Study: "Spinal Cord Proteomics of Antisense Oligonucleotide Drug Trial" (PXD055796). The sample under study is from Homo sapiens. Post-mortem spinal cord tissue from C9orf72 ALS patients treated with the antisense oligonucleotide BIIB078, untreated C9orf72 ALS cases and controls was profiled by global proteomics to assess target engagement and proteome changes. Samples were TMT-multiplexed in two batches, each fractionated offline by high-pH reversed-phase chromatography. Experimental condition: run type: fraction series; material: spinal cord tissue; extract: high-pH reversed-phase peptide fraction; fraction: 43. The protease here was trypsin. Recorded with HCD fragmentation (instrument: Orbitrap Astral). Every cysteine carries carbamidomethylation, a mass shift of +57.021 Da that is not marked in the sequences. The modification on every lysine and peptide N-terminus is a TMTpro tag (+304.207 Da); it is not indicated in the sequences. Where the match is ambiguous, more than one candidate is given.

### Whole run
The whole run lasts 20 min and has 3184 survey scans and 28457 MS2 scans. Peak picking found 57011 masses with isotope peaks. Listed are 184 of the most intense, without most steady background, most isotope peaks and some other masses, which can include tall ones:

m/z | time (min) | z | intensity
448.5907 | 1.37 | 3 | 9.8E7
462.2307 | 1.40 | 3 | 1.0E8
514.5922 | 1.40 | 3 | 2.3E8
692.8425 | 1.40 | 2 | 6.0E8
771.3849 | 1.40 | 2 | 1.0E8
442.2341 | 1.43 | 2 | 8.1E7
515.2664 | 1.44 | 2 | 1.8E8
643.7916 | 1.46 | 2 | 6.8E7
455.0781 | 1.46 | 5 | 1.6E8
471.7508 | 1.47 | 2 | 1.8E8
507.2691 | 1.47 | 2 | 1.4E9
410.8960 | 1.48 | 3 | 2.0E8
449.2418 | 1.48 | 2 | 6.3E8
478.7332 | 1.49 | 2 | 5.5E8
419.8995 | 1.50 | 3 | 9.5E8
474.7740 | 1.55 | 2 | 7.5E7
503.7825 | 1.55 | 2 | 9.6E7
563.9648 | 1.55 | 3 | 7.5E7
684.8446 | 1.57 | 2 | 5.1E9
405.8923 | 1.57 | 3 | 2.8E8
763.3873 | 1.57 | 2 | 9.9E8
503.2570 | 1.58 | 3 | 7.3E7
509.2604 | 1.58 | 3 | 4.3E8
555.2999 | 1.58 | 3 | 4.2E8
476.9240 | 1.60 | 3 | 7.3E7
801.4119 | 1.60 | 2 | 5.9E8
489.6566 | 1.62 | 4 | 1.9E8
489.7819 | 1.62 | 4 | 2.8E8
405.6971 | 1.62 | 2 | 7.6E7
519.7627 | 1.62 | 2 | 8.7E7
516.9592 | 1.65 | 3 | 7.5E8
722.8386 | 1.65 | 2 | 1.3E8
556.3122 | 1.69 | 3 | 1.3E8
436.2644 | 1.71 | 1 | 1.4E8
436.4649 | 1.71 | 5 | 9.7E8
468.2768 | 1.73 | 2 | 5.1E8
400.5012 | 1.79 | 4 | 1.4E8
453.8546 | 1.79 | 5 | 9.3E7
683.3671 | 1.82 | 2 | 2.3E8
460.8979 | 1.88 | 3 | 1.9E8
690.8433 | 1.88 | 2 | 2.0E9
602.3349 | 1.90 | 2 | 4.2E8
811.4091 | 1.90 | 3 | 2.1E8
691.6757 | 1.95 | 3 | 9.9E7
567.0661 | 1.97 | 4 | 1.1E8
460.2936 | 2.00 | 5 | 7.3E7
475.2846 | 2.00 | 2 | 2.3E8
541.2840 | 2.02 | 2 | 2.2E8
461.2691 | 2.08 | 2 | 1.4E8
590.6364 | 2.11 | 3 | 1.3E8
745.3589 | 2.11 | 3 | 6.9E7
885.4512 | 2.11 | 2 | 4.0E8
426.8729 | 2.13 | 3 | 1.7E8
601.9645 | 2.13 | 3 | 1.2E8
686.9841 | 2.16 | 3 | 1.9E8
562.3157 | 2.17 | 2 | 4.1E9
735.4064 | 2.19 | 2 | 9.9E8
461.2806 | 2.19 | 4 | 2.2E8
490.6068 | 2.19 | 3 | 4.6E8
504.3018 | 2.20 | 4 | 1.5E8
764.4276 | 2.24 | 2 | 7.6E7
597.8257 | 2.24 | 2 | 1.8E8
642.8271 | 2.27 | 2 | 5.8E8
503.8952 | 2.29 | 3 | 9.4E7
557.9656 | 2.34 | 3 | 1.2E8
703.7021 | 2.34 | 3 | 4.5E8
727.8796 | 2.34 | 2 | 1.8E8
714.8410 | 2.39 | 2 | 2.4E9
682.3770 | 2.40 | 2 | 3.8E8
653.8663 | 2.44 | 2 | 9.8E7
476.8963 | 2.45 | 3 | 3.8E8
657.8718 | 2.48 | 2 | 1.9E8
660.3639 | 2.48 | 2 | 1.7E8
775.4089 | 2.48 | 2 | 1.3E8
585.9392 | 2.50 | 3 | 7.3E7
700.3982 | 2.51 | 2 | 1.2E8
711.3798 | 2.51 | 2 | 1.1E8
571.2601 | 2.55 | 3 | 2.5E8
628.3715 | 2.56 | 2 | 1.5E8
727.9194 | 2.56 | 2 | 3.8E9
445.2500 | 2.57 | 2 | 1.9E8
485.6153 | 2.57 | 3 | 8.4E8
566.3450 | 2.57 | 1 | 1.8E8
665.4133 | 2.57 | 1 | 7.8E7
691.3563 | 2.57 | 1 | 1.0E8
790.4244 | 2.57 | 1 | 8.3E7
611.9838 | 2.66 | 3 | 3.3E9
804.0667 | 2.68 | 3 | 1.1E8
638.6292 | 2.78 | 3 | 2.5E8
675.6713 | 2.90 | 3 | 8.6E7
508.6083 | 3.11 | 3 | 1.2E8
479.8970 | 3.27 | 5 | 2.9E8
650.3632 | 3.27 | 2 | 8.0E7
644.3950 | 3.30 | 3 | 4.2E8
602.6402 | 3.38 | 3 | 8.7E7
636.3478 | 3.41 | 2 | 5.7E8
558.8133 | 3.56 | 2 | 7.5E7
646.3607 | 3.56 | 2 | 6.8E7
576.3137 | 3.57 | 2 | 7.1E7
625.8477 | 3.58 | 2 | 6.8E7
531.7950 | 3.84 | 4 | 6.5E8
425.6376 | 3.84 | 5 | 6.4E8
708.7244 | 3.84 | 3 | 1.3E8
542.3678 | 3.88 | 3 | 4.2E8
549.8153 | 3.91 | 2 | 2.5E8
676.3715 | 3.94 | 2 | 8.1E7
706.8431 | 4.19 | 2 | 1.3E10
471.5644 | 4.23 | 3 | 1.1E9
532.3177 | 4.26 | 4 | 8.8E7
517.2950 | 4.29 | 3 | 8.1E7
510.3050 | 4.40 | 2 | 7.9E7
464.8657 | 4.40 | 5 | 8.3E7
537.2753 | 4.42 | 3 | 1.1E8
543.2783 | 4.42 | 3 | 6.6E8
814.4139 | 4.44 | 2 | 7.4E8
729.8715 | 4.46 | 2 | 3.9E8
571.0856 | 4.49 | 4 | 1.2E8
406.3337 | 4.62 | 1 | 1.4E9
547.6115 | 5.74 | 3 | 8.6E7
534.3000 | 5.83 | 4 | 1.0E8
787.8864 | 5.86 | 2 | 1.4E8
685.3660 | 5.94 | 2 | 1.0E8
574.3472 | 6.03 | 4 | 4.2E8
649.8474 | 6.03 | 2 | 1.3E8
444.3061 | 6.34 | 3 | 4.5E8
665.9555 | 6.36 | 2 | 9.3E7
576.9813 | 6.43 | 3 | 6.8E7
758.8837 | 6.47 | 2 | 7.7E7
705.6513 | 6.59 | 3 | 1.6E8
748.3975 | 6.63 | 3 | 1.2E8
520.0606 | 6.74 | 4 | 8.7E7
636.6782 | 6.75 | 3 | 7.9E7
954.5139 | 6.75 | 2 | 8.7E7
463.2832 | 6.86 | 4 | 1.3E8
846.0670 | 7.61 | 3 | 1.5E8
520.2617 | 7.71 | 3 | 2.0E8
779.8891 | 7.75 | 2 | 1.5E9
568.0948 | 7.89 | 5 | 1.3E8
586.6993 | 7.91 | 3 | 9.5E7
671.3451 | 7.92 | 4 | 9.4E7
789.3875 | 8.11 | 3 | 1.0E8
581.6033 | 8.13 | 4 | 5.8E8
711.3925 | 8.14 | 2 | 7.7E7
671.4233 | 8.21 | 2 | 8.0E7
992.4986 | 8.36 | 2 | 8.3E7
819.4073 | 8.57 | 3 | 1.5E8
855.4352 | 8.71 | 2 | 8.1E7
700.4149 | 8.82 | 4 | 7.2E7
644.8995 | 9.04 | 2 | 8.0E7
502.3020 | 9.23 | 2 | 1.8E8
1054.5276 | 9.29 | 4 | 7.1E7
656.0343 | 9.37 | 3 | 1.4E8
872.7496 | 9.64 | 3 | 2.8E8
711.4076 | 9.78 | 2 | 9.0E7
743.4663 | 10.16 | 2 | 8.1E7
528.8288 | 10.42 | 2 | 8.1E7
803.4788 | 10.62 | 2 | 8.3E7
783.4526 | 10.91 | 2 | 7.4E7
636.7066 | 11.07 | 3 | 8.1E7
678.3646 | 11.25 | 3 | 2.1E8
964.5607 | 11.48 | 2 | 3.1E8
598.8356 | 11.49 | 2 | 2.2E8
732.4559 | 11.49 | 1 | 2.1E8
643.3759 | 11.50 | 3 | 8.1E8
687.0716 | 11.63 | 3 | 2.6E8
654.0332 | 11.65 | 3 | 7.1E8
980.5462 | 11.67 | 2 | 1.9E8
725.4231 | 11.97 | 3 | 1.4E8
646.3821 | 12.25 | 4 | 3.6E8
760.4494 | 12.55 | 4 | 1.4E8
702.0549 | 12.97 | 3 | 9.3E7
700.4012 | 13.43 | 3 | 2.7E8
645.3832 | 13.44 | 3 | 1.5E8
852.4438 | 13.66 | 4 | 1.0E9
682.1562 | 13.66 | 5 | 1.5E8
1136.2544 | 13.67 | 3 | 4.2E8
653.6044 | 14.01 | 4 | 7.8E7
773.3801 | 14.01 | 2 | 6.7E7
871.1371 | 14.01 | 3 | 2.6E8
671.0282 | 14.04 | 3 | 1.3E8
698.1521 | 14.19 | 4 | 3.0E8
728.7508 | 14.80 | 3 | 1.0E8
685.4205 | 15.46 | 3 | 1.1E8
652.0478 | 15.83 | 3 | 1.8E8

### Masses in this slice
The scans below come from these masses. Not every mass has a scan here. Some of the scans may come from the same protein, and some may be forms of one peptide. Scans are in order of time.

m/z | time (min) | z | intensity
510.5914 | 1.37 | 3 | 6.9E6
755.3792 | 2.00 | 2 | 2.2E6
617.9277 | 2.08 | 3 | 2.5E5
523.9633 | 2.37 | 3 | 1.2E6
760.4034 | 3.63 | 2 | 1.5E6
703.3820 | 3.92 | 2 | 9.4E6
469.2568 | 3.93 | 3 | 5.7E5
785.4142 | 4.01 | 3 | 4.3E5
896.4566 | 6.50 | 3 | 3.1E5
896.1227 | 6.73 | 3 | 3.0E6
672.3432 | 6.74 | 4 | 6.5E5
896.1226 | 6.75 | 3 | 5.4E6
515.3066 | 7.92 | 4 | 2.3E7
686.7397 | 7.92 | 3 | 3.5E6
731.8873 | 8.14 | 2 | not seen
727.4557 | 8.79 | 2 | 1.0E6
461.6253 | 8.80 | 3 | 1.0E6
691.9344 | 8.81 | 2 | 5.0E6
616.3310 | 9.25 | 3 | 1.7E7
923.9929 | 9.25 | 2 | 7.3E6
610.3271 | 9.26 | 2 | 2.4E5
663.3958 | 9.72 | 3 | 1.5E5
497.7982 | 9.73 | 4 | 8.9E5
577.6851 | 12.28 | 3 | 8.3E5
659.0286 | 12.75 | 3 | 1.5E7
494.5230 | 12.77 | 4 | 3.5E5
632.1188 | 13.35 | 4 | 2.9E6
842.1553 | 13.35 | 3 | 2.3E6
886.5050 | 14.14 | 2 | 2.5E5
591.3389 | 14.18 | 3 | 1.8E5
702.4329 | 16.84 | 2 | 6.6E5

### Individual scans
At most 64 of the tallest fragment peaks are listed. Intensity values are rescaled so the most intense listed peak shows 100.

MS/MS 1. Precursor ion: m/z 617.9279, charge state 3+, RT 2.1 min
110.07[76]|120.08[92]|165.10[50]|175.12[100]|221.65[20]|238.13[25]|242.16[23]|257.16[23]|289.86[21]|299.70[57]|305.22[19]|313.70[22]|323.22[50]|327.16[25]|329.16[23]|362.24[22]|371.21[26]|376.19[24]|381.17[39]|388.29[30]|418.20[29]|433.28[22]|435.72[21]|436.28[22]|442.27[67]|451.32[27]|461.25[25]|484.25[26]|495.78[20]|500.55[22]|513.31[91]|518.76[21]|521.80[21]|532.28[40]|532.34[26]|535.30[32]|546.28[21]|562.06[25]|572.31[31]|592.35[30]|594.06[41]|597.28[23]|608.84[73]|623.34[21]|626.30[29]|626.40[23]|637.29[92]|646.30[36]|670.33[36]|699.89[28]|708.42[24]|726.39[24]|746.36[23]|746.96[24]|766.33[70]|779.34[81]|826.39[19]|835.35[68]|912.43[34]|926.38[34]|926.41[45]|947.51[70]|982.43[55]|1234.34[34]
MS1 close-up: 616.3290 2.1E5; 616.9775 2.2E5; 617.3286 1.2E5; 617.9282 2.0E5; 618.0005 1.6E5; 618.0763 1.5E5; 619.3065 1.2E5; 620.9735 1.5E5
First choice: GCDECFCSGVSNR
Assignment confidence: high
Also possible: -
From: Laminin subunit alpha-2 (LAMA2, P24043)
Peak annotations: 120.08 immonium F, 175.12 y1, 305.22 intact tag, 362.24 b1, 376.19 y3, 381.17 y7-18(2+), 532.28 y5, 637.29 b3, 766.33 b4, 779.34 y7, 926.38 b5, 926.41 y8

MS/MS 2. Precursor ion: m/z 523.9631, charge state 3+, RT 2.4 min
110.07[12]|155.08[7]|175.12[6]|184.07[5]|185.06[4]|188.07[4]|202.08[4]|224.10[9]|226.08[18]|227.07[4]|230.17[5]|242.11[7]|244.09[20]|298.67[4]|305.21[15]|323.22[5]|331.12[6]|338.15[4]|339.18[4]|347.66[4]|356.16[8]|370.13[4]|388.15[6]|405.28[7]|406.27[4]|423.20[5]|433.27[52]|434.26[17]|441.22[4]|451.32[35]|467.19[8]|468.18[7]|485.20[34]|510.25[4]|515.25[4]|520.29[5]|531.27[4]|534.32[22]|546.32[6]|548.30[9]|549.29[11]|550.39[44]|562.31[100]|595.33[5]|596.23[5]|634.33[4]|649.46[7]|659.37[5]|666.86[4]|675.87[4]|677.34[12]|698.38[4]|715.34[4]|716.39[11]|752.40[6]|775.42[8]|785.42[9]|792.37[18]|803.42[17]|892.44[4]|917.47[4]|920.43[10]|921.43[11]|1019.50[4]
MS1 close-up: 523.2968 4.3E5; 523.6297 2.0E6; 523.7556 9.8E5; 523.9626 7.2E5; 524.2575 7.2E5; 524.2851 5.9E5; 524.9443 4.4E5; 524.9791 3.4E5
First choice: ENEDQVVK with an M+1 precursor
Assignment confidence: high
Also possible: -
From: 2-hydroxyacyl-CoA lyase 2 (ILVBL, A1L0T0)
Peak annotations: 305.21 intact tag, 406.27 a1, 434.26 b1, 451.32 y1, 531.27 b2-17, 548.30 b2, 550.39 y2, 649.46 y3, 677.34 b3, 792.37 b4, 892.44 a5, 920.43 b5, 921.43 b5+i, 1019.50 b6

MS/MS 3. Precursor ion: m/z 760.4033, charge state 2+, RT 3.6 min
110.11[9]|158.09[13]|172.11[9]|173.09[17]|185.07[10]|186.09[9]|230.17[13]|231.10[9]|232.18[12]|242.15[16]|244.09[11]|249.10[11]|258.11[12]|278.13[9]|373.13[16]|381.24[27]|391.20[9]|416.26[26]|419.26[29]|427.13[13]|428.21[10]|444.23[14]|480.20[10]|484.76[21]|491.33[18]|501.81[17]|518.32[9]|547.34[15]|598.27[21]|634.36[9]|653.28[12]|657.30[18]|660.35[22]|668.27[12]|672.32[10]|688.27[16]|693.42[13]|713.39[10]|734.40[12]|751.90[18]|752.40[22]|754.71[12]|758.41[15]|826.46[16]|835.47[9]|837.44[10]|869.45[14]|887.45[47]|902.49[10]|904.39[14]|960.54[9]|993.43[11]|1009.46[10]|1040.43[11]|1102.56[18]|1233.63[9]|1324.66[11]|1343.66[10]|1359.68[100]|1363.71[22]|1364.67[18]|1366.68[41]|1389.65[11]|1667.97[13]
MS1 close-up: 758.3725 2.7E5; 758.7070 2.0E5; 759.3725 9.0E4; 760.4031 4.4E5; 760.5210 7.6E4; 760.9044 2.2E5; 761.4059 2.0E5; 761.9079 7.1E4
First choice: NVDEVGGEALGR
Assignment confidence: medium
Also possible: -
From: Hemoglobin subunit beta (HBB, P68871) (or a close relative), if the peptide is right
Peak annotations: 158.09 y1-17, 416.26 y4, 419.26 b1, 444.23 y9(2+), 518.32 b2, 758.41 y8, 887.45 y9

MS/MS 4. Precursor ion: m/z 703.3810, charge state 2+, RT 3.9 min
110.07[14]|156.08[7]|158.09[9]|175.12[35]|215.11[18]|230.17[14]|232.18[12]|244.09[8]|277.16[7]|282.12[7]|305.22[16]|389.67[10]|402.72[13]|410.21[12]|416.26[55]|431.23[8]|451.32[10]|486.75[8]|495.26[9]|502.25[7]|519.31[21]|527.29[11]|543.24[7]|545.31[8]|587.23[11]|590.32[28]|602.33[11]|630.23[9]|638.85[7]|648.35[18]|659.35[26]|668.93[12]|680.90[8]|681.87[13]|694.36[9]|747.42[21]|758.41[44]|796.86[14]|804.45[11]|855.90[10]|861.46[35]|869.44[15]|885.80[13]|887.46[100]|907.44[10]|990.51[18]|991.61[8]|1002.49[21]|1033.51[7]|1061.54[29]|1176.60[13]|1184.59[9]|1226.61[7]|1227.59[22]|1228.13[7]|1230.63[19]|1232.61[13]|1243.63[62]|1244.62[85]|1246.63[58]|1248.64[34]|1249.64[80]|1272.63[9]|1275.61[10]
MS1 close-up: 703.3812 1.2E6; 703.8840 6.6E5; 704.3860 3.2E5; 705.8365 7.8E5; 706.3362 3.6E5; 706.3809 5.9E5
First choice: VDEVGGEALGR
Assignment confidence: high
Also possible: -
From: Hemoglobin subunit beta (HBB, P68871) (or a close relative)
Peak annotations: 158.09 y1-17, 175.12 y1, 215.11 y2-17, 244.09 GGE internal, 305.22 intact tag, 416.26 y4, 519.31 b2, 527.29 y5-18, 545.31 y5, 602.33 y6, 648.35 b3, 659.35 y7, 747.42 b4, 758.41 y8, 804.45 b5, 861.46 b6, 869.44 y9-18, 887.46 y9, 990.51 b7, 1002.49 y10, 1061.54 b8

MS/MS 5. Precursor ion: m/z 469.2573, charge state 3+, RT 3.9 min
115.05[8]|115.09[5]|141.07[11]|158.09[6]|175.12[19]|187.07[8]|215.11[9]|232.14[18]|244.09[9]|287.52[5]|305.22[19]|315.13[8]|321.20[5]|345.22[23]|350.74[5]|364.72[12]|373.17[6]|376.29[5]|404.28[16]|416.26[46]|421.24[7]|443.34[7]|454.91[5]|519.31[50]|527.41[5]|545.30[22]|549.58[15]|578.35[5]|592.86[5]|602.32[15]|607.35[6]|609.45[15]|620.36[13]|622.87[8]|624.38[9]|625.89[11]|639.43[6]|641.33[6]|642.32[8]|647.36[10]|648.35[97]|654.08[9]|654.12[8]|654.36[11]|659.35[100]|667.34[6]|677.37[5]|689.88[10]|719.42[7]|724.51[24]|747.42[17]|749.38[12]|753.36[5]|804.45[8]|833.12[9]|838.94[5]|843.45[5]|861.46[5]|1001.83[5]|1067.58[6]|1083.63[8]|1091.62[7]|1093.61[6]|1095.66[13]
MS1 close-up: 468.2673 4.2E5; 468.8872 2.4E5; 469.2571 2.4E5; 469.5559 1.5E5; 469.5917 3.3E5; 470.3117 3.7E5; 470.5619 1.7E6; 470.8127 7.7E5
Same neutral mass as scan 4, in a different charge state and at about the same time. The peaks in common include scan 4's b4, b5, b6, y1, y4, y5, y6 and y7.
First choice: VDEVGGEALGR
Assignment confidence: high
Also possible: -
From: Hemoglobin subunit beta (HBB, P68871) (or a close relative)
Peak annotations: 115.05 GG internal, 158.09 y1-17, 175.12 y1, 187.07 GE internal, 215.11 y2-17, 232.14 y2, 244.09 GGE internal, 315.13 GGEA internal, 345.22 y3, 376.29 a1, 404.28 b1, 416.26 y4, 519.31 b2, 545.30 y5, 602.32 y6, 620.36 a3, 641.33 y7-18, 642.32 y7-17, 648.35 b3, 659.35 y7, 719.42 a4, 747.42 b4, 804.45 b5, 843.45 b6-18, 861.46 b6

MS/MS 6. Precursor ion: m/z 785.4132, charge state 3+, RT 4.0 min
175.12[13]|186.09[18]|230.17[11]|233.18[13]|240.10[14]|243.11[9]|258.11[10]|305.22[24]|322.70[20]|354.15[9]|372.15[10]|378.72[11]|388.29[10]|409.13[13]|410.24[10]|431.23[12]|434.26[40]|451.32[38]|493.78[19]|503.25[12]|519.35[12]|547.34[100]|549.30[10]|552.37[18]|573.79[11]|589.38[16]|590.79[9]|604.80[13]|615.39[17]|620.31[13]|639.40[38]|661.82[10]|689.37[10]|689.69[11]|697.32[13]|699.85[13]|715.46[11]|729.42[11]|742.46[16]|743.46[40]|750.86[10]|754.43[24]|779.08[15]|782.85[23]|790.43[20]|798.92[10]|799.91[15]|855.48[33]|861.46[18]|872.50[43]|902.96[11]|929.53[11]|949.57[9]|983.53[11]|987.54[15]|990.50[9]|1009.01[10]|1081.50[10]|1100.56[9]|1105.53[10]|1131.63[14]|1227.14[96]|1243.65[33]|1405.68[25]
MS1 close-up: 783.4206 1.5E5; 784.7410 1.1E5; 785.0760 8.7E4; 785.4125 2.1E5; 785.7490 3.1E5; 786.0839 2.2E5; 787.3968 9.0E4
First choice: EIPVEGGQEQQTDSTK
Assignment confidence: high
Also possible: -
From: Isoform 2 of Ras GTPase-activating protein nGAP (RASAL2, Q9UJF2-2)
Peak annotations: 243.11 GGQ internal, 305.22 intact tag, 434.26 b1, 451.32 y1, 519.35 a2, 547.34 b2, 552.37 y2, 639.40 y3, 715.46 a4, 743.46 b4, 754.43 y4, 855.48 y5, 872.50 b5, 929.53 b6, 983.53 y6, 1243.65 b9

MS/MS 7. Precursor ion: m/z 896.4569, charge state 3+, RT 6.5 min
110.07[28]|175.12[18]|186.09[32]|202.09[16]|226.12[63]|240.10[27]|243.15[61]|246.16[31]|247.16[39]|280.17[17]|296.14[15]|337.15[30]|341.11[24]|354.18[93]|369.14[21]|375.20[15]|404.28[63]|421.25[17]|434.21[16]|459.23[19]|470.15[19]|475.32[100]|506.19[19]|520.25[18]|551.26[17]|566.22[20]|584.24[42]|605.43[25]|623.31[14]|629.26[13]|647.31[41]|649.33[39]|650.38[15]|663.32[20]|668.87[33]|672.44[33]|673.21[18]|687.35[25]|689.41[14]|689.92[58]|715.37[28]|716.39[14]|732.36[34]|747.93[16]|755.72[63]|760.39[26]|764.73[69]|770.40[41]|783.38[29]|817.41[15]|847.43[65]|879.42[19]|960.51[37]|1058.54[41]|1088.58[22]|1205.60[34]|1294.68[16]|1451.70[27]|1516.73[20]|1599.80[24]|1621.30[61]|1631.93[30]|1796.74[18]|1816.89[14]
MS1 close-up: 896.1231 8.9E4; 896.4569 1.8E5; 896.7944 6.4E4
First choice: VAPQQDDLDSPQQISISNAEAR with an M+1 precursor
Assignment confidence: high
Also possible: -
From: Laminin subunit alpha-2 (LAMA2, P24043)
Peak annotations: 175.12 y1, 246.16 y2, 354.18 PQQ internal, 375.20 y3, 404.28 b1, 475.32 b2, 584.24 PQQDD internal, 647.31 y6, 760.39 y7, 847.43 y8, 960.51 y9, 1058.54 b7, 1088.58 y10

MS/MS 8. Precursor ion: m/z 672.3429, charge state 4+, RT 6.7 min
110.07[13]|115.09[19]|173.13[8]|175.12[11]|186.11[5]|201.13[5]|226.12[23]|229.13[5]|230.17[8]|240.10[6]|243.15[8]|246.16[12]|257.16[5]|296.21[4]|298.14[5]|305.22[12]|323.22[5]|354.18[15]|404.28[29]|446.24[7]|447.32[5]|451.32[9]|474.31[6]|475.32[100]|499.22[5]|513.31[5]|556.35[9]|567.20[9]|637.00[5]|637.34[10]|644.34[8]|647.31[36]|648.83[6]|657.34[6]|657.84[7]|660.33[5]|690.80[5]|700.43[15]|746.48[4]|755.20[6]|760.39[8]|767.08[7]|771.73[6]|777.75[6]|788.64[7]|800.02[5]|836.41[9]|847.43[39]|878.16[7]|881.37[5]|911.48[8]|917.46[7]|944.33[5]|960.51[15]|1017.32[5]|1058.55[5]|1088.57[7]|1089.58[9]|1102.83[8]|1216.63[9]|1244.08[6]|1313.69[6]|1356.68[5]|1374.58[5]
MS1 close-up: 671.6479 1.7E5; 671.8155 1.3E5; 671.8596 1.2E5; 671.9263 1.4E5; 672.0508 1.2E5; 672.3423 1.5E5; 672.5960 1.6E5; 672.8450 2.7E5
First choice: VAPQQDDLDSPQQISISNAEAR
Assignment confidence: high
Also possible: -
From: Laminin subunit alpha-2 (LAMA2, P24043)
Peak annotations: 175.12 y1, 226.12 PQ internal, 229.13 y2-17, 246.16 y2, 305.22 intact tag, 354.18 PQQ internal, 404.28 b1, 446.24 y4, 447.32 a2, 475.32 b2, 647.31 y6, 648.83 y12-17(2+), 657.34 y12(2+), 700.43 b4, 760.39 y7, 847.43 y8, 960.51 y9, 1058.55 b7, 1088.57 y10, 1089.58 y10+i, 1216.63 y11, 1313.69 y12

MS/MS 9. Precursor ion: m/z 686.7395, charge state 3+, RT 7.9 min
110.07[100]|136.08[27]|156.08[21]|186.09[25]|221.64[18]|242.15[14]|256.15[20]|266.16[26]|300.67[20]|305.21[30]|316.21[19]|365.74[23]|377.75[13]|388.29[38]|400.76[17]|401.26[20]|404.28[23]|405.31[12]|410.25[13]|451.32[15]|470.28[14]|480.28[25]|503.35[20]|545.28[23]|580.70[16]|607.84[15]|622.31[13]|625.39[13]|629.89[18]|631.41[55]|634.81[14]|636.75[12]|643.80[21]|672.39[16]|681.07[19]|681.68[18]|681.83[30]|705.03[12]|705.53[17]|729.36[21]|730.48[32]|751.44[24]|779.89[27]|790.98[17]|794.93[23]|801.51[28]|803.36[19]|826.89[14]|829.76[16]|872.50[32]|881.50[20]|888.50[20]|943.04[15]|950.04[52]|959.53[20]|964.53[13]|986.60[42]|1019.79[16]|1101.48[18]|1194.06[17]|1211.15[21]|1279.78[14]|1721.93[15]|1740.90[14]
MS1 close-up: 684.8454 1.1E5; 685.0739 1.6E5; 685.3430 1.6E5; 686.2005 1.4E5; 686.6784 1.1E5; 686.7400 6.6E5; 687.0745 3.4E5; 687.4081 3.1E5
First choice: VVAGVANALAHKYH
Assignment confidence: high
Also possible: -
From: Hemoglobin subunit beta (HBB, P68871) (or a close relative)
Peak annotations: 110.07 immonium H, 136.08 immonium Y, 156.08 y1, 305.21 intact tag, 404.28 b1, 480.28 y5(2+), 503.35 b2, 631.41 b4, 681.07 precursor-17(3+), 730.48 b5, 751.44 y3, 801.51 b6, 888.50 y4, 959.53 y5, 986.60 b8

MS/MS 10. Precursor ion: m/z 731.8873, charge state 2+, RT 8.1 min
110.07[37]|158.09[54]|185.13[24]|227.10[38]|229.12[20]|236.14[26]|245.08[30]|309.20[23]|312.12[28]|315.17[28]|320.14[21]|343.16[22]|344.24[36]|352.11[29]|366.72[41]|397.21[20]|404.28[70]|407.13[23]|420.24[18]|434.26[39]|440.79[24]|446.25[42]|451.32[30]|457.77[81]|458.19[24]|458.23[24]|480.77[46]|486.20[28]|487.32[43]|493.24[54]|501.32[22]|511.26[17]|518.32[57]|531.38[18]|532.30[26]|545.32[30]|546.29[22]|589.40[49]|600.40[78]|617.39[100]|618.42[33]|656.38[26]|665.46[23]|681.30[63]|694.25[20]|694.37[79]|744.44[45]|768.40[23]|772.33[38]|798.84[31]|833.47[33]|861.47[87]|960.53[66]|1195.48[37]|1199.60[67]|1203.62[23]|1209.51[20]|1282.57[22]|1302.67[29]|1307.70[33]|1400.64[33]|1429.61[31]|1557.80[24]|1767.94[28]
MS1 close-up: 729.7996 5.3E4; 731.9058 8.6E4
First choice: VNVDEVGGEALG
Assignment confidence: high
Also possible: -
From: Hemoglobin subunit beta (HBB, P68871) (or a close relative)
Peak annotations: 404.28 b1, 518.32 b2, 589.40 a3, 617.39 b3, 833.47 a5, 861.47 b5, 960.53 b6, 1203.62 b9

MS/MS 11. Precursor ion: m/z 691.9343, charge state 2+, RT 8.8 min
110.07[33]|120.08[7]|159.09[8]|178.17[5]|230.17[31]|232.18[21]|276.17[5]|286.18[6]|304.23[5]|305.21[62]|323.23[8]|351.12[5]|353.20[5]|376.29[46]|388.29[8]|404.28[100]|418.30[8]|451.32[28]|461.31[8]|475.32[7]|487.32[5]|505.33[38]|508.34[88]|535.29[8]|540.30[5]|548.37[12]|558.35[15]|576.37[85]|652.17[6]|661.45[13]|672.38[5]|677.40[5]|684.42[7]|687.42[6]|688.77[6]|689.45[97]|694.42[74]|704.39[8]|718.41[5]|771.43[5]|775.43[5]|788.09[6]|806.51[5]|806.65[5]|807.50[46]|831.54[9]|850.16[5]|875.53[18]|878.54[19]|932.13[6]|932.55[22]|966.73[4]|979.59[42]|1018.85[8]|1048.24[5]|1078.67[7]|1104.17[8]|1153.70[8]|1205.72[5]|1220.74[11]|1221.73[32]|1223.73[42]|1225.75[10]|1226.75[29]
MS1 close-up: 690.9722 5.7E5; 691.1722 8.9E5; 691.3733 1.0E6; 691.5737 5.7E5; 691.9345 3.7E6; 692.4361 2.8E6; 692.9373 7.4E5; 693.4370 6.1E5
First choice: VTALWGK
Assignment confidence: high
Also possible: -
From: Hemoglobin subunit beta (HBB, P68871) (or a close relative)
Peak annotations: 159.09 immonium W, 286.18 TAL internal, 305.21 intact tag, 376.29 a1, 404.28 b1, 451.32 y1, 487.32 b2-18, 505.33 b2, 508.34 y2, 548.37 a3, 558.35 b3-18, 576.37 b3, 661.45 a4, 677.40 y3-17, 689.45 b4, 694.42 y3, 807.50 y4, 875.53 b5, 878.54 y5, 932.55 b6, 979.59 y6

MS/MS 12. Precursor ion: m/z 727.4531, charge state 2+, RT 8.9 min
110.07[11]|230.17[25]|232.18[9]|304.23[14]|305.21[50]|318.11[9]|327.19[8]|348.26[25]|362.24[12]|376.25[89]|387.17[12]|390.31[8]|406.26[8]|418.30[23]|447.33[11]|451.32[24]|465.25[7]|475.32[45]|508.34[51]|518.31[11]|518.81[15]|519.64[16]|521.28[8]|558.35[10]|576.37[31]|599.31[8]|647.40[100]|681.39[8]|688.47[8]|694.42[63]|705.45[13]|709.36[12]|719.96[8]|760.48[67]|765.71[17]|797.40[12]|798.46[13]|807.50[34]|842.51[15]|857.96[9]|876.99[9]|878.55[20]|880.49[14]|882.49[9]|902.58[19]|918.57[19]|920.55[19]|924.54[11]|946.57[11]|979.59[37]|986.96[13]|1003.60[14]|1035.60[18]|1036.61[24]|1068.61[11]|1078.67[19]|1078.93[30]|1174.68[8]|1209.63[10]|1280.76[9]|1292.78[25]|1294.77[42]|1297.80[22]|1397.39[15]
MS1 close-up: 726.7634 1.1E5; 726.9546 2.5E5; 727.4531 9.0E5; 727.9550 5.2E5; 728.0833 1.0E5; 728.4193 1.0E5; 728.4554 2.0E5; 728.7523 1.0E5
Against scan 11, this peptide measures about 71.04 Da heavier. Shared peaks include scan 11's y1, y2, y3, y4, y5 and y6. Shifted by that mass: scan 11's b1 to 475.32 (b2 here), b2 to 576.37 (b3 here), b3 to 647.40 (b4 here), b4 to 760.48 (b5 here), b5 to 946.57 (b6 here).
First choice: AVTALWGK
Assignment confidence: high
Also possible: -
From: Hemoglobin subunit beta (HBB, P68871) (or a close relative)
Peak annotations: 305.21 intact tag, 348.26 a1, 376.25 b1, 447.33 a2, 451.32 y1, 475.32 b2, 508.34 y2, 558.35 b3-18, 576.37 b3, 647.40 b4, 694.42 y3, 760.48 b5, 807.50 y4, 878.55 y5, 918.57 a6, 946.57 b6, 979.59 y6, 1003.60 b7, 1078.67 y7

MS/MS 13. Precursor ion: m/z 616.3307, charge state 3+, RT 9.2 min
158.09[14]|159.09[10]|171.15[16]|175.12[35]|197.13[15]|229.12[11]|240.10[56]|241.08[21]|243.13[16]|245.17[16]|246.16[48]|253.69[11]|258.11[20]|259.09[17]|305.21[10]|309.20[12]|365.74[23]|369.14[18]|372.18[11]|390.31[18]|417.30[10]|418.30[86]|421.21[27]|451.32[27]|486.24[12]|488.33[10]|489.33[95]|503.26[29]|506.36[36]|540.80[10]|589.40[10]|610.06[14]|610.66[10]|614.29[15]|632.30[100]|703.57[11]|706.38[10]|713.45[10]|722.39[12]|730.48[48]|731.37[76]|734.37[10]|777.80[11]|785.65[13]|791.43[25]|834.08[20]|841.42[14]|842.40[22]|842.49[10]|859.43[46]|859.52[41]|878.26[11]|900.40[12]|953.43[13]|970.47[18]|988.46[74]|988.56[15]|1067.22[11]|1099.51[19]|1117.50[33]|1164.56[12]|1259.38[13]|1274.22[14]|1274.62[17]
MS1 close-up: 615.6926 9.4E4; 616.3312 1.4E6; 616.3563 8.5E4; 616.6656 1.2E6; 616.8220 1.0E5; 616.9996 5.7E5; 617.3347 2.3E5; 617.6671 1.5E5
First choice: IAQLEEQVEQEAR
Assignment confidence: high
Also possible: -
From: Myosin-11 (MYH11, P35749)
Peak annotations: 158.09 y1-17, 175.12 y1, 229.12 VE internal, 240.10 EQ-18 internal, 241.08 EE-18 internal, 243.13 LE internal, 246.16 y2, 258.11 EQ internal, 259.09 EE internal, 305.21 intact tag, 372.18 LEE internal, 390.31 a1, 418.30 b1, 421.21 y7-18(2+), 486.24 y4-17, 489.33 b2, 503.26 y4, 589.40 a3, 610.66 precursor-17(3+), 614.29 y5-18, 632.30 y5, 713.45 b4-17, 730.48 b4, 731.37 y6, 841.42 y7-18, 842.40 y7-17, 842.49 b5-17, 859.43 y7, 859.52 b5, 970.47 y8-18, 988.46 y8, 988.56 b6, 1099.51 y9-18, 1117.50 y9

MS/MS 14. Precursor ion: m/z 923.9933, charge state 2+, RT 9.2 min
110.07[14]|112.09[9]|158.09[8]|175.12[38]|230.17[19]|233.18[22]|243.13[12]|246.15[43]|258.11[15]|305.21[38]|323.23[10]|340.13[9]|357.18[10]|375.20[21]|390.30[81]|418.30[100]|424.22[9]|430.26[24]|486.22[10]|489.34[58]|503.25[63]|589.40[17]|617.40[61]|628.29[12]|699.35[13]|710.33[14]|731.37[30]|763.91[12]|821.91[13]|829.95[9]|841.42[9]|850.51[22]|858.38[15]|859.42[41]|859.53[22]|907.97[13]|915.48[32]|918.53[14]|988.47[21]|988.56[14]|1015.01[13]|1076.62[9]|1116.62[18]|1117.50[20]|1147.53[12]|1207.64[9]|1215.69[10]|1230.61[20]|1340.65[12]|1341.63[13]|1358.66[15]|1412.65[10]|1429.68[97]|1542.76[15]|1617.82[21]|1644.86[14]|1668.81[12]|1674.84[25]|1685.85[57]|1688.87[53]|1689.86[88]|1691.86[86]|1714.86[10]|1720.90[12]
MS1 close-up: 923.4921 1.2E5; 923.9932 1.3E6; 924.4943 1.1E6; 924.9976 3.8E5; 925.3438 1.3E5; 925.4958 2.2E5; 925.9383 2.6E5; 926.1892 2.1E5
The same neutral mass as scan 13, at another charge and at about the same time. The peaks in common include that scan's b6, y1, y2, y4, y6, y7, y8 and y9.
First choice: IAQLEEQVEQEAR
Assignment confidence: high
Also possible: -
From: Myosin-11 (MYH11, P35749)
Peak annotations: 112.09 immonium R-17, 158.09 y1-17, 175.12 y1, 243.13 LE internal, 246.15 y2, 258.11 EQ internal, 305.21 intact tag, 357.18 y6-18(2+), 375.20 y3, 390.30 a1, 418.30 b1, 486.22 y8-17(2+), 489.34 b2, 503.25 y4, 589.40 a3, 617.40 b3, 731.37 y6, 841.42 y7-18, 859.42 y7, 859.53 b5, 915.48 precursor-17(2+), 988.47 y8, 988.56 b6, 1116.62 b7, 1117.50 y9, 1215.69 b8, 1230.61 y10, 1340.65 y11-18, 1341.63 y11-17, 1358.66 y11, 1412.65 y12-17, 1429.68 y12

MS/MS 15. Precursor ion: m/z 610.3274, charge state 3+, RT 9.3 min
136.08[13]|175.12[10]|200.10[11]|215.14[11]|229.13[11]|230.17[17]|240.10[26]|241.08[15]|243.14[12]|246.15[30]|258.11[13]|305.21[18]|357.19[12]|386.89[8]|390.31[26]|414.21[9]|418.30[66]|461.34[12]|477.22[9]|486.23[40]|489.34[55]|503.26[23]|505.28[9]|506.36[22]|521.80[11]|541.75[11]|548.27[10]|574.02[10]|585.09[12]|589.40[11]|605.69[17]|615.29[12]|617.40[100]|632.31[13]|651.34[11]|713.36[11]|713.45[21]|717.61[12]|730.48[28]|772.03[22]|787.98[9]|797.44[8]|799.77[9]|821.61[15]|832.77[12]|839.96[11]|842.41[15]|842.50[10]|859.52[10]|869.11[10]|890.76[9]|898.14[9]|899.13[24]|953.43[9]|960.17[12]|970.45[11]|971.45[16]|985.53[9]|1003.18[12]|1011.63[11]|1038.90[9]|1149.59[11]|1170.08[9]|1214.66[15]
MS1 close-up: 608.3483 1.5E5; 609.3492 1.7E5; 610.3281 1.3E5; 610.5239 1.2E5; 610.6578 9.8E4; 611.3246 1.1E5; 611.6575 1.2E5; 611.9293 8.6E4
Against scan 13, the neutral mass is about 18.01 Da lighter. The peaks in common include that scan's b1, b2, b4, b5, y1, y2, y4 and y5. Shifted by that mass: that scan's y8 to 970.45.
First choice: IAQLEE(-h2o)QVEQEAR
Assignment confidence: fairly high
Also possible: -
From: Myosin-11 (MYH11, P35749)
Peak annotations: 175.12 y1, 200.10 AQ internal, 229.13 y2-17, 240.10 E(-h2o)Q internal, 241.08 EE(-h2o) internal, 246.15 y2, 258.11 EQ internal, 305.21 intact tag, 357.19 y3-18, 390.31 a1, 418.30 b1, 461.34 a2, 477.22 y8-17(2+), 486.23 y4-17, 489.34 b2, 503.26 y4, 541.75 y9-17(2+), 589.40 a3, 617.40 b3, 632.31 y5, 713.36 y6-18, 713.45 b4-17, 730.48 b4, 842.41 y7-17, 842.50 b5-17, 859.52 b5, 953.43 y8-17, 970.45 y8

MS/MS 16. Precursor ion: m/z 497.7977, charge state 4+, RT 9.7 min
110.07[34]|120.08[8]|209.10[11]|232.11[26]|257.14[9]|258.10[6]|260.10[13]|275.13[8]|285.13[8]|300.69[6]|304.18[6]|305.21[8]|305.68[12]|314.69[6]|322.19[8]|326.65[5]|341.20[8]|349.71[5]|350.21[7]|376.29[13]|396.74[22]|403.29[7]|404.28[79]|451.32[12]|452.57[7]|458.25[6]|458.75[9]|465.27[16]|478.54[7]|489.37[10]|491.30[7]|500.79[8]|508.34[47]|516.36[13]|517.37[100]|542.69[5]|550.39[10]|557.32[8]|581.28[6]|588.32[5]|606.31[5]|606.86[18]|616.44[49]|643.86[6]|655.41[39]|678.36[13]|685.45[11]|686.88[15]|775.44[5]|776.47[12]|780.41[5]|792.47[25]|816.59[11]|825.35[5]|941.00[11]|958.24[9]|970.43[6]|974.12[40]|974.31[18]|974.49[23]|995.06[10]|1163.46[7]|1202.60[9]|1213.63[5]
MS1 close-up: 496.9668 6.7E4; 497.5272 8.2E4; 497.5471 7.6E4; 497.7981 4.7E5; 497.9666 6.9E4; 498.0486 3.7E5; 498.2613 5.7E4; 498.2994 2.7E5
First choice: VLVCVLAHHFGK
Assignment confidence: high
Also possible: -
From: Hemoglobin subunit beta (HBB, P68871) (or a close relative)
Peak annotations: 110.07 immonium H, 120.08 immonium F, 209.10 AH internal, 232.11 VC-28 internal, 257.14 HF-28 internal, 260.10 VC internal, 275.13 HH internal, 285.13 HF internal, 305.21 intact tag, 322.19 LAH internal, 376.29 a1, 396.74 y4(2+), 404.28 b1, 451.32 y1, 458.25 y9(3+), 465.27 y5(2+), 489.37 a2, 500.79 y6(2+), 508.34 y2, 517.37 b2, 557.32 y7(2+), 606.86 y8(2+), 616.44 b3, 655.41 y3, 678.36 y9-17(2+), 686.88 y9(2+), 775.44 y4-17, 776.47 b4, 792.47 y4

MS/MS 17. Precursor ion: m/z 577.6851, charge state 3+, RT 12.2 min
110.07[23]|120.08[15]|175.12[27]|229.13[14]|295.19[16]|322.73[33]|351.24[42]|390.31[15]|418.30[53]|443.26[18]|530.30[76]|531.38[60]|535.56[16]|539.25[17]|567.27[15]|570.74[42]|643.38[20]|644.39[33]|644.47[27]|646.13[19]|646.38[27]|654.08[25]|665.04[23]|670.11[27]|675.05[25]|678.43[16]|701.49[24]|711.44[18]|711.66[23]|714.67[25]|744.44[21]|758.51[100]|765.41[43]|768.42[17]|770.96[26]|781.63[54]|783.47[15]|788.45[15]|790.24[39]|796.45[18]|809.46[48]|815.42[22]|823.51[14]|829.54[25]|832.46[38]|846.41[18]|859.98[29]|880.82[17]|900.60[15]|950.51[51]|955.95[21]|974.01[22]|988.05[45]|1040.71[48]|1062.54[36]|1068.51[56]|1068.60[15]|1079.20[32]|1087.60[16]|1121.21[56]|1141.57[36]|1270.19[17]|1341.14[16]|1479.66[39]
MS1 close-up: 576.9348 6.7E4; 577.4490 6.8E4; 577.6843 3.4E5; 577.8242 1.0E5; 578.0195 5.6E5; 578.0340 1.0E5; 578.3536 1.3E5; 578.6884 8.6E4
First choice: LLLGGAASTLLQNR
Assignment confidence: high
Also possible: -
From: 2-hydroxyacyl-CoA lyase 2 (ILVBL, A1L0T0)
Peak annotations: 175.12 y1, 390.31 a1, 418.30 b1, 530.30 y4, 531.38 b2, 643.38 y5, 644.47 b3, 701.49 b4, 744.44 y6, 758.51 b5, 829.54 b6, 900.60 b7, 1087.60 y11

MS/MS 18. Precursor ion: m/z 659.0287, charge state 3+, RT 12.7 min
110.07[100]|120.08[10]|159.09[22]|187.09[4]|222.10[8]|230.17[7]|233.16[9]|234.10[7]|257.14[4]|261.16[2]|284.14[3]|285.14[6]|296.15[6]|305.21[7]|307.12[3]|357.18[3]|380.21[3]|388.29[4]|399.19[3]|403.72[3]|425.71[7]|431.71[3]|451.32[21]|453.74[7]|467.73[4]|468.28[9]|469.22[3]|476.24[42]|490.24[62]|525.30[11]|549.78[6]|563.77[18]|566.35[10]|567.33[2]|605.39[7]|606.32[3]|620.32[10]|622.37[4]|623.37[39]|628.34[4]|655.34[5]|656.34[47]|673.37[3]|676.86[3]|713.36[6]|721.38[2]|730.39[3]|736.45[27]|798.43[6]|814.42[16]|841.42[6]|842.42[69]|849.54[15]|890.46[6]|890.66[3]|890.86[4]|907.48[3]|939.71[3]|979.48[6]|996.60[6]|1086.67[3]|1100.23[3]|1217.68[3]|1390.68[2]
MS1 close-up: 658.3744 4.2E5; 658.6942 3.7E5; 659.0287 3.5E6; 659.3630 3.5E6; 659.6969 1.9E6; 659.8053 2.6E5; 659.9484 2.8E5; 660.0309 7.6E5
First choice: YGMWHFLLGDK
Assignment confidence: high
Also possible: -
From: NADH dehydrogenase [ubiquinone] 1 alpha subcomplex subunit 10, mitochondrial (NDUFA10, O95299)
Peak annotations: 110.07 immonium H, 120.08 immonium F, 159.09 immonium W, 233.16 FL-28 internal, 257.14 HF-28 internal, 261.16 FL internal, 285.14 HF internal, 305.21 intact tag, 451.32 y1, 468.28 b1, 490.24 b5(2+), 525.30 b2, 563.77 b6(2+), 566.35 y2, 567.33 y7(2+), 620.32 b7(2+), 623.37 y3, 628.34 a3, 656.34 b3, 676.86 b8(2+), 736.45 y4, 814.42 a4, 842.42 b4, 849.54 y5, 979.48 b5, 996.60 y6

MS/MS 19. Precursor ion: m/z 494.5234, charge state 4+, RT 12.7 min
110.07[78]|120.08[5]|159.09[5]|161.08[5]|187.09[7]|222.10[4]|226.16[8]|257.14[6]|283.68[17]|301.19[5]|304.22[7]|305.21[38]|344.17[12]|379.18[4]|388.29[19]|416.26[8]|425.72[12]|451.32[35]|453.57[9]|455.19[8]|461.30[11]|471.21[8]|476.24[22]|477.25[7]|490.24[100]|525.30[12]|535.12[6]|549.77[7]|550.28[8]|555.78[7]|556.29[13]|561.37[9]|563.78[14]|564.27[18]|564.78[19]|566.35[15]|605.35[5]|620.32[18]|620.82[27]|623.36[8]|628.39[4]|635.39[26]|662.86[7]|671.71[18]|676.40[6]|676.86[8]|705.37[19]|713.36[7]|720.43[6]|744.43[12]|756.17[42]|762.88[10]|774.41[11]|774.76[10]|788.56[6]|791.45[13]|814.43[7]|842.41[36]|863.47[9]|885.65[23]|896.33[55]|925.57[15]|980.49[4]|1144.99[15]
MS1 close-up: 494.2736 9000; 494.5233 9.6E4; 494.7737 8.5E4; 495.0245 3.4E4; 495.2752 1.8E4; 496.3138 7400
Same neutral mass as scan 18, at another charge and at about the same time. The peaks in common include scan 18's b4, b5(2+), b6(2+), b7(2+), b8(2+), y1, y2 and y3.
First choice: YGMWHFLLGDK
Assignment confidence: high
Also possible: -
From: NADH dehydrogenase [ubiquinone] 1 alpha subcomplex subunit 10, mitochondrial (NDUFA10, O95299)
Peak annotations: 110.07 immonium H, 120.08 immonium F, 159.09 immonium W, 226.16 y1(2+), 283.68 y2(2+), 305.21 intact tag, 416.26 y5-18(2+), 451.32 y1, 471.21 WHF internal, 490.24 b5(2+), 525.30 b2, 563.78 b6(2+), 564.27 b6(2+)+i, 566.35 y2, 605.35 y3-18, 620.32 b7(2+), 620.82 b7(2+)+i, 623.36 y3, 676.86 b8(2+), 705.37 b9(2+), 762.88 b10(2+), 842.41 b4

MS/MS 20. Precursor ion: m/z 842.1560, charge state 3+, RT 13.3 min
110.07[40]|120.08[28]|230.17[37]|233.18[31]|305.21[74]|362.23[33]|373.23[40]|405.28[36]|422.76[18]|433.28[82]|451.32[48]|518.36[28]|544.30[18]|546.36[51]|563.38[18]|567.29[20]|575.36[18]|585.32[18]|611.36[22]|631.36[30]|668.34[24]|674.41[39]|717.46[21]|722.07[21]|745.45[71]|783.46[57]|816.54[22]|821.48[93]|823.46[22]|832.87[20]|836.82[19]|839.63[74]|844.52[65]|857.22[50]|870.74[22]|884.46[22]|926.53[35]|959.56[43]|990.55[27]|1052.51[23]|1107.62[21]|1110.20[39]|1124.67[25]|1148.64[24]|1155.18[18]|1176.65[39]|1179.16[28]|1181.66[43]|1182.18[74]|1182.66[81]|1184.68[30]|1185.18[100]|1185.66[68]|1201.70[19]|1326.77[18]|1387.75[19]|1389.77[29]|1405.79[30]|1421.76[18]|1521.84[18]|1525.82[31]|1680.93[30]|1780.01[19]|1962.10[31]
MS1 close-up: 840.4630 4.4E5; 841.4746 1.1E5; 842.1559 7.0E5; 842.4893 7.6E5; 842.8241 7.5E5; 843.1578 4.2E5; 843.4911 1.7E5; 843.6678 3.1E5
First choice: GALQAVDQLSLFRPLCK
Assignment confidence: high
Also possible: -
From: 2-hydroxyacyl-CoA lyase 2 (ILVBL, A1L0T0)
Peak annotations: 120.08 immonium F, 305.21 intact tag, 362.23 b1, 405.28 a2, 433.28 b2, 451.32 y1, 518.36 a3, 546.36 b3, 611.36 y2, 674.41 b4, 745.45 b5, 783.46 y10(2+), 821.48 y4, 844.52 b6, 959.56 b7, 1107.62 y6-17, 1182.66 b9-18, 1680.93 y11, 1780.01 y12, 1962.10 y14-17

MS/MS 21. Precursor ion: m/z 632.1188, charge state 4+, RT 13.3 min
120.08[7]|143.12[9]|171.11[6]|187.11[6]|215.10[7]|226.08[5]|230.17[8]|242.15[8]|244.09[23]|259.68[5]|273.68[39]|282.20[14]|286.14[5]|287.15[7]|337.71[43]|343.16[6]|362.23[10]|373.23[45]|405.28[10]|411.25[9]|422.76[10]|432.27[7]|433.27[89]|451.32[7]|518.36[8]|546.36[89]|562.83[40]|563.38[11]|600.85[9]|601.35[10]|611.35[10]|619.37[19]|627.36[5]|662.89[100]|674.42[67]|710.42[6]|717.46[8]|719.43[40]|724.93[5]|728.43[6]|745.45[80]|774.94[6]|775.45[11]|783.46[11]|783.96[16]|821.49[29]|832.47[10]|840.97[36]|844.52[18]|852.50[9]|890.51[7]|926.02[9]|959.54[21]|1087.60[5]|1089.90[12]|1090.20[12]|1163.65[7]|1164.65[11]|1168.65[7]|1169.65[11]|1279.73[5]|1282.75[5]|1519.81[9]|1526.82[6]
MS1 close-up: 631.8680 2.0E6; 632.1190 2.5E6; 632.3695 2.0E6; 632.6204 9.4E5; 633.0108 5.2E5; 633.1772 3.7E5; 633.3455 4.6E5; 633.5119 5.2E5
First choice: GALQAVDQLSLFRPLCK with an M+1 precursor
Assignment confidence: high
Also possible: -
From: 2-hydroxyacyl-CoA lyase 2 (ILVBL, A1L0T0)
Peak annotations: 120.08 immonium F, 143.12 AV-28 internal, 171.11 AV internal, 187.11 VD-28 internal, 215.10 VD internal, 242.15 LQ internal, 244.09 DQ internal, 286.14 AVD internal, 343.16 VDQ internal, 362.23 b1, 405.28 a2, 411.25 y4(2+), 433.27 b2, 451.32 y1, 518.36 a3, 546.36 b3, 562.83 y6(2+), 611.35 y2, 619.37 y7(2+), 627.36 precursor-18(4+), 662.89 y8(2+), 674.42 b4, 710.42 y9-18(2+), 719.43 y9(2+), 728.43 b5-17, 745.45 b5, 774.94 y10-17(2+), 775.45 y10-17(2+)+i, 783.46 y10(2+), 783.96 y10(2+)+i, 821.49 y4, 840.97 y11(2+), 844.52 b6, 852.50 b13(2+), 890.51 y12(2+), 926.02 y13(2+), 959.54 b7, 1087.60 b8

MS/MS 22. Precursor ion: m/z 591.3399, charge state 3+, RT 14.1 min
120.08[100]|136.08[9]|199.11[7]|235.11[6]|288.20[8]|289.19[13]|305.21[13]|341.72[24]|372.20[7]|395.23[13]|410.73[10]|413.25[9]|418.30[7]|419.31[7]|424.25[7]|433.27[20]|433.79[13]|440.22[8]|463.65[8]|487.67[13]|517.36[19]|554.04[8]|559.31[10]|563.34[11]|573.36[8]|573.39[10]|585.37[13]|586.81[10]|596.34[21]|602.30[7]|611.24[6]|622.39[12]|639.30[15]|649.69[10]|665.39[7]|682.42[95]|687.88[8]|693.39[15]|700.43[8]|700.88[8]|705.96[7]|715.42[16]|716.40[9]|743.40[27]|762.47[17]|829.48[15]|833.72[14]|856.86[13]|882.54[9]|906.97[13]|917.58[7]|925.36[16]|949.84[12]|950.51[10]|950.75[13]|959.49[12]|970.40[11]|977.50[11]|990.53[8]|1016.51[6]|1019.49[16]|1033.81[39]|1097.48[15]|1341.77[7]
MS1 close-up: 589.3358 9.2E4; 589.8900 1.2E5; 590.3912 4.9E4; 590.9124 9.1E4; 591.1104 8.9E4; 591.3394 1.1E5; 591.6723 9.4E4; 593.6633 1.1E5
First choice: AGYFFSIPPSIIR
Assignment confidence: high
Also possible: -
From: Deoxyribonuclease TATDN3 (TATDN3, Q17R31)
Peak annotations: 120.08 immonium F, 136.08 immonium Y, 288.20 y2, 305.21 intact tag, 341.72 y6(2+), 433.27 b2, 585.37 y5, 596.34 b3, 665.39 y6-17, 682.42 y6, 743.40 b4, 882.54 y8, 959.49 b6-18, 977.50 b6

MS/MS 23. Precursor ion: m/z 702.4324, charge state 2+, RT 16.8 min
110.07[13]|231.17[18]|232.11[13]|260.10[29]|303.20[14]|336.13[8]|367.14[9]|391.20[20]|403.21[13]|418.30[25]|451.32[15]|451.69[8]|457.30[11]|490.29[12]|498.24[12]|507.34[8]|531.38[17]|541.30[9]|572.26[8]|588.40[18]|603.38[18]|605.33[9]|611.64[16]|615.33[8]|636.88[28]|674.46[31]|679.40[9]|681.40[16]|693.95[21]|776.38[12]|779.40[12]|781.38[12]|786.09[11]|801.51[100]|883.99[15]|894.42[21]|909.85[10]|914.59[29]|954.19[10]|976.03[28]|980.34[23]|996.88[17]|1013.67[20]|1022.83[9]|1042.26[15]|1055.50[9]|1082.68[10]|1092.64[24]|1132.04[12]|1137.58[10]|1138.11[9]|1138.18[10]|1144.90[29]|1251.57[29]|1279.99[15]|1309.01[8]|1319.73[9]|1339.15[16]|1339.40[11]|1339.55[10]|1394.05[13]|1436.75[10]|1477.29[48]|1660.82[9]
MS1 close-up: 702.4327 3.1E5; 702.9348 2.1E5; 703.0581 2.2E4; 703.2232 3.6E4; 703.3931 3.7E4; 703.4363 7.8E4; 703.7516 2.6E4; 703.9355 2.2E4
First choice: LLGNVLVCVL
Assignment confidence: high
Also possible: -
From: Hemoglobin subunit beta (HBB, P68871) (or a close relative)
Peak annotations: 231.17 y2, 391.20 y3, 418.30 b1, 531.38 b2, 588.40 b3, 801.51 b5, 914.59 b6, 1013.67 b7

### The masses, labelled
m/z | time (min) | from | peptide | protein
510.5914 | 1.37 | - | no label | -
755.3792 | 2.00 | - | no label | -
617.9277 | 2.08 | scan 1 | GCDECFCSGVSNR | LAMA2
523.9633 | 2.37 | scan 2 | ENEDQVVK with an M+1 precursor | ILVBL
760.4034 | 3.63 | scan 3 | NVDEVGGEALGR (uncertain) | HBB (or a close relative), if the peptide is right
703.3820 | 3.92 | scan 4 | VDEVGGEALGR | HBB (or a close relative)
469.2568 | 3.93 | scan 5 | VDEVGGEALGR | HBB (or a close relative)
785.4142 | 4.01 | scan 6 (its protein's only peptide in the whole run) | EIPVEGGQEQQTDSTK | RASAL2 (rests on one peptide)
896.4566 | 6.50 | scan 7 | VAPQQDDLDSPQQISISNAEAR with an M+1 precursor | LAMA2
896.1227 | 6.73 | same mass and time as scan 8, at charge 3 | VAPQQDDLDSPQQISISNAEAR | LAMA2
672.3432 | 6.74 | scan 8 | VAPQQDDLDSPQQISISNAEAR | LAMA2
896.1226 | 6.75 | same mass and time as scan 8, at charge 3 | VAPQQDDLDSPQQISISNAEAR | LAMA2
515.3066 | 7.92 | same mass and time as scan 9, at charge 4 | VVAGVANALAHKYH | HBB (or a close relative)
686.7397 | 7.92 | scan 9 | VVAGVANALAHKYH | HBB (or a close relative)
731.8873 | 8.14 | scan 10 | VNVDEVGGEALG | HBB (or a close relative)
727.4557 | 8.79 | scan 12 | AVTALWGK | HBB (or a close relative)
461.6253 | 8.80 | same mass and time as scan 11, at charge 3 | VTALWGK | HBB (or a close relative)
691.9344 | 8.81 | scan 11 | VTALWGK | HBB (or a close relative)
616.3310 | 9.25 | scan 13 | IAQLEEQVEQEAR | MYH11
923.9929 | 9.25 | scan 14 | IAQLEEQVEQEAR | MYH11
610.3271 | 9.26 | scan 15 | IAQLEE(-h2o)QVEQEAR | MYH11
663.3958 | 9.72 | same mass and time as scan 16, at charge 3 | VLVCVLAHHFGK | HBB (or a close relative)
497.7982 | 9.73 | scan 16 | VLVCVLAHHFGK | HBB (or a close relative)
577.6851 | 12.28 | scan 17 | LLLGGAASTLLQNR | ILVBL
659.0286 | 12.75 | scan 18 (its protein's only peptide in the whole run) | YGMWHFLLGDK | NDUFA10 (rests on one peptide)
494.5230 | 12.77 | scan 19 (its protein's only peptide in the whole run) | YGMWHFLLGDK | NDUFA10 (rests on one peptide)
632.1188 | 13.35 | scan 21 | GALQAVDQLSLFRPLCK with an M+1 precursor | ILVBL
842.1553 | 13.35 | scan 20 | GALQAVDQLSLFRPLCK | ILVBL
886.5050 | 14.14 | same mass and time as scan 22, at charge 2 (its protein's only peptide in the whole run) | AGYFFSIPPSIIR | TATDN3 (rests on one peptide)
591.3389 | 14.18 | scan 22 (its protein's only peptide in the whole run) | AGYFFSIPPSIIR | TATDN3 (rests on one peptide)
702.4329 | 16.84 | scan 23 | LLGNVLVCVL | HBB (or a close relative)

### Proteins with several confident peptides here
- Scans 1, 7 and 8: 2 peptides of Laminin subunit alpha-2 (LAMA2, P24043). These scans cover residues 514-526 and 554-575 of its 3122 residues.
- Scans 2, 17, 20 and 21: 3 peptides of 2-hydroxyacyl-CoA lyase 2 (ILVBL, A1L0T0). These scans cover residues 144-174 and 592-599 of its 632 residues.
- Scans 4, 5, 9, 10, 11, 12, 16 and 23: 7 peptides of Hemoglobin subunit beta (HBB, P68871). These scans cover residues 11-31, 106-121 and 134-147 of its 147 residues. 2 of the peptides could also come from a close relative. Scan 3 may belong here too.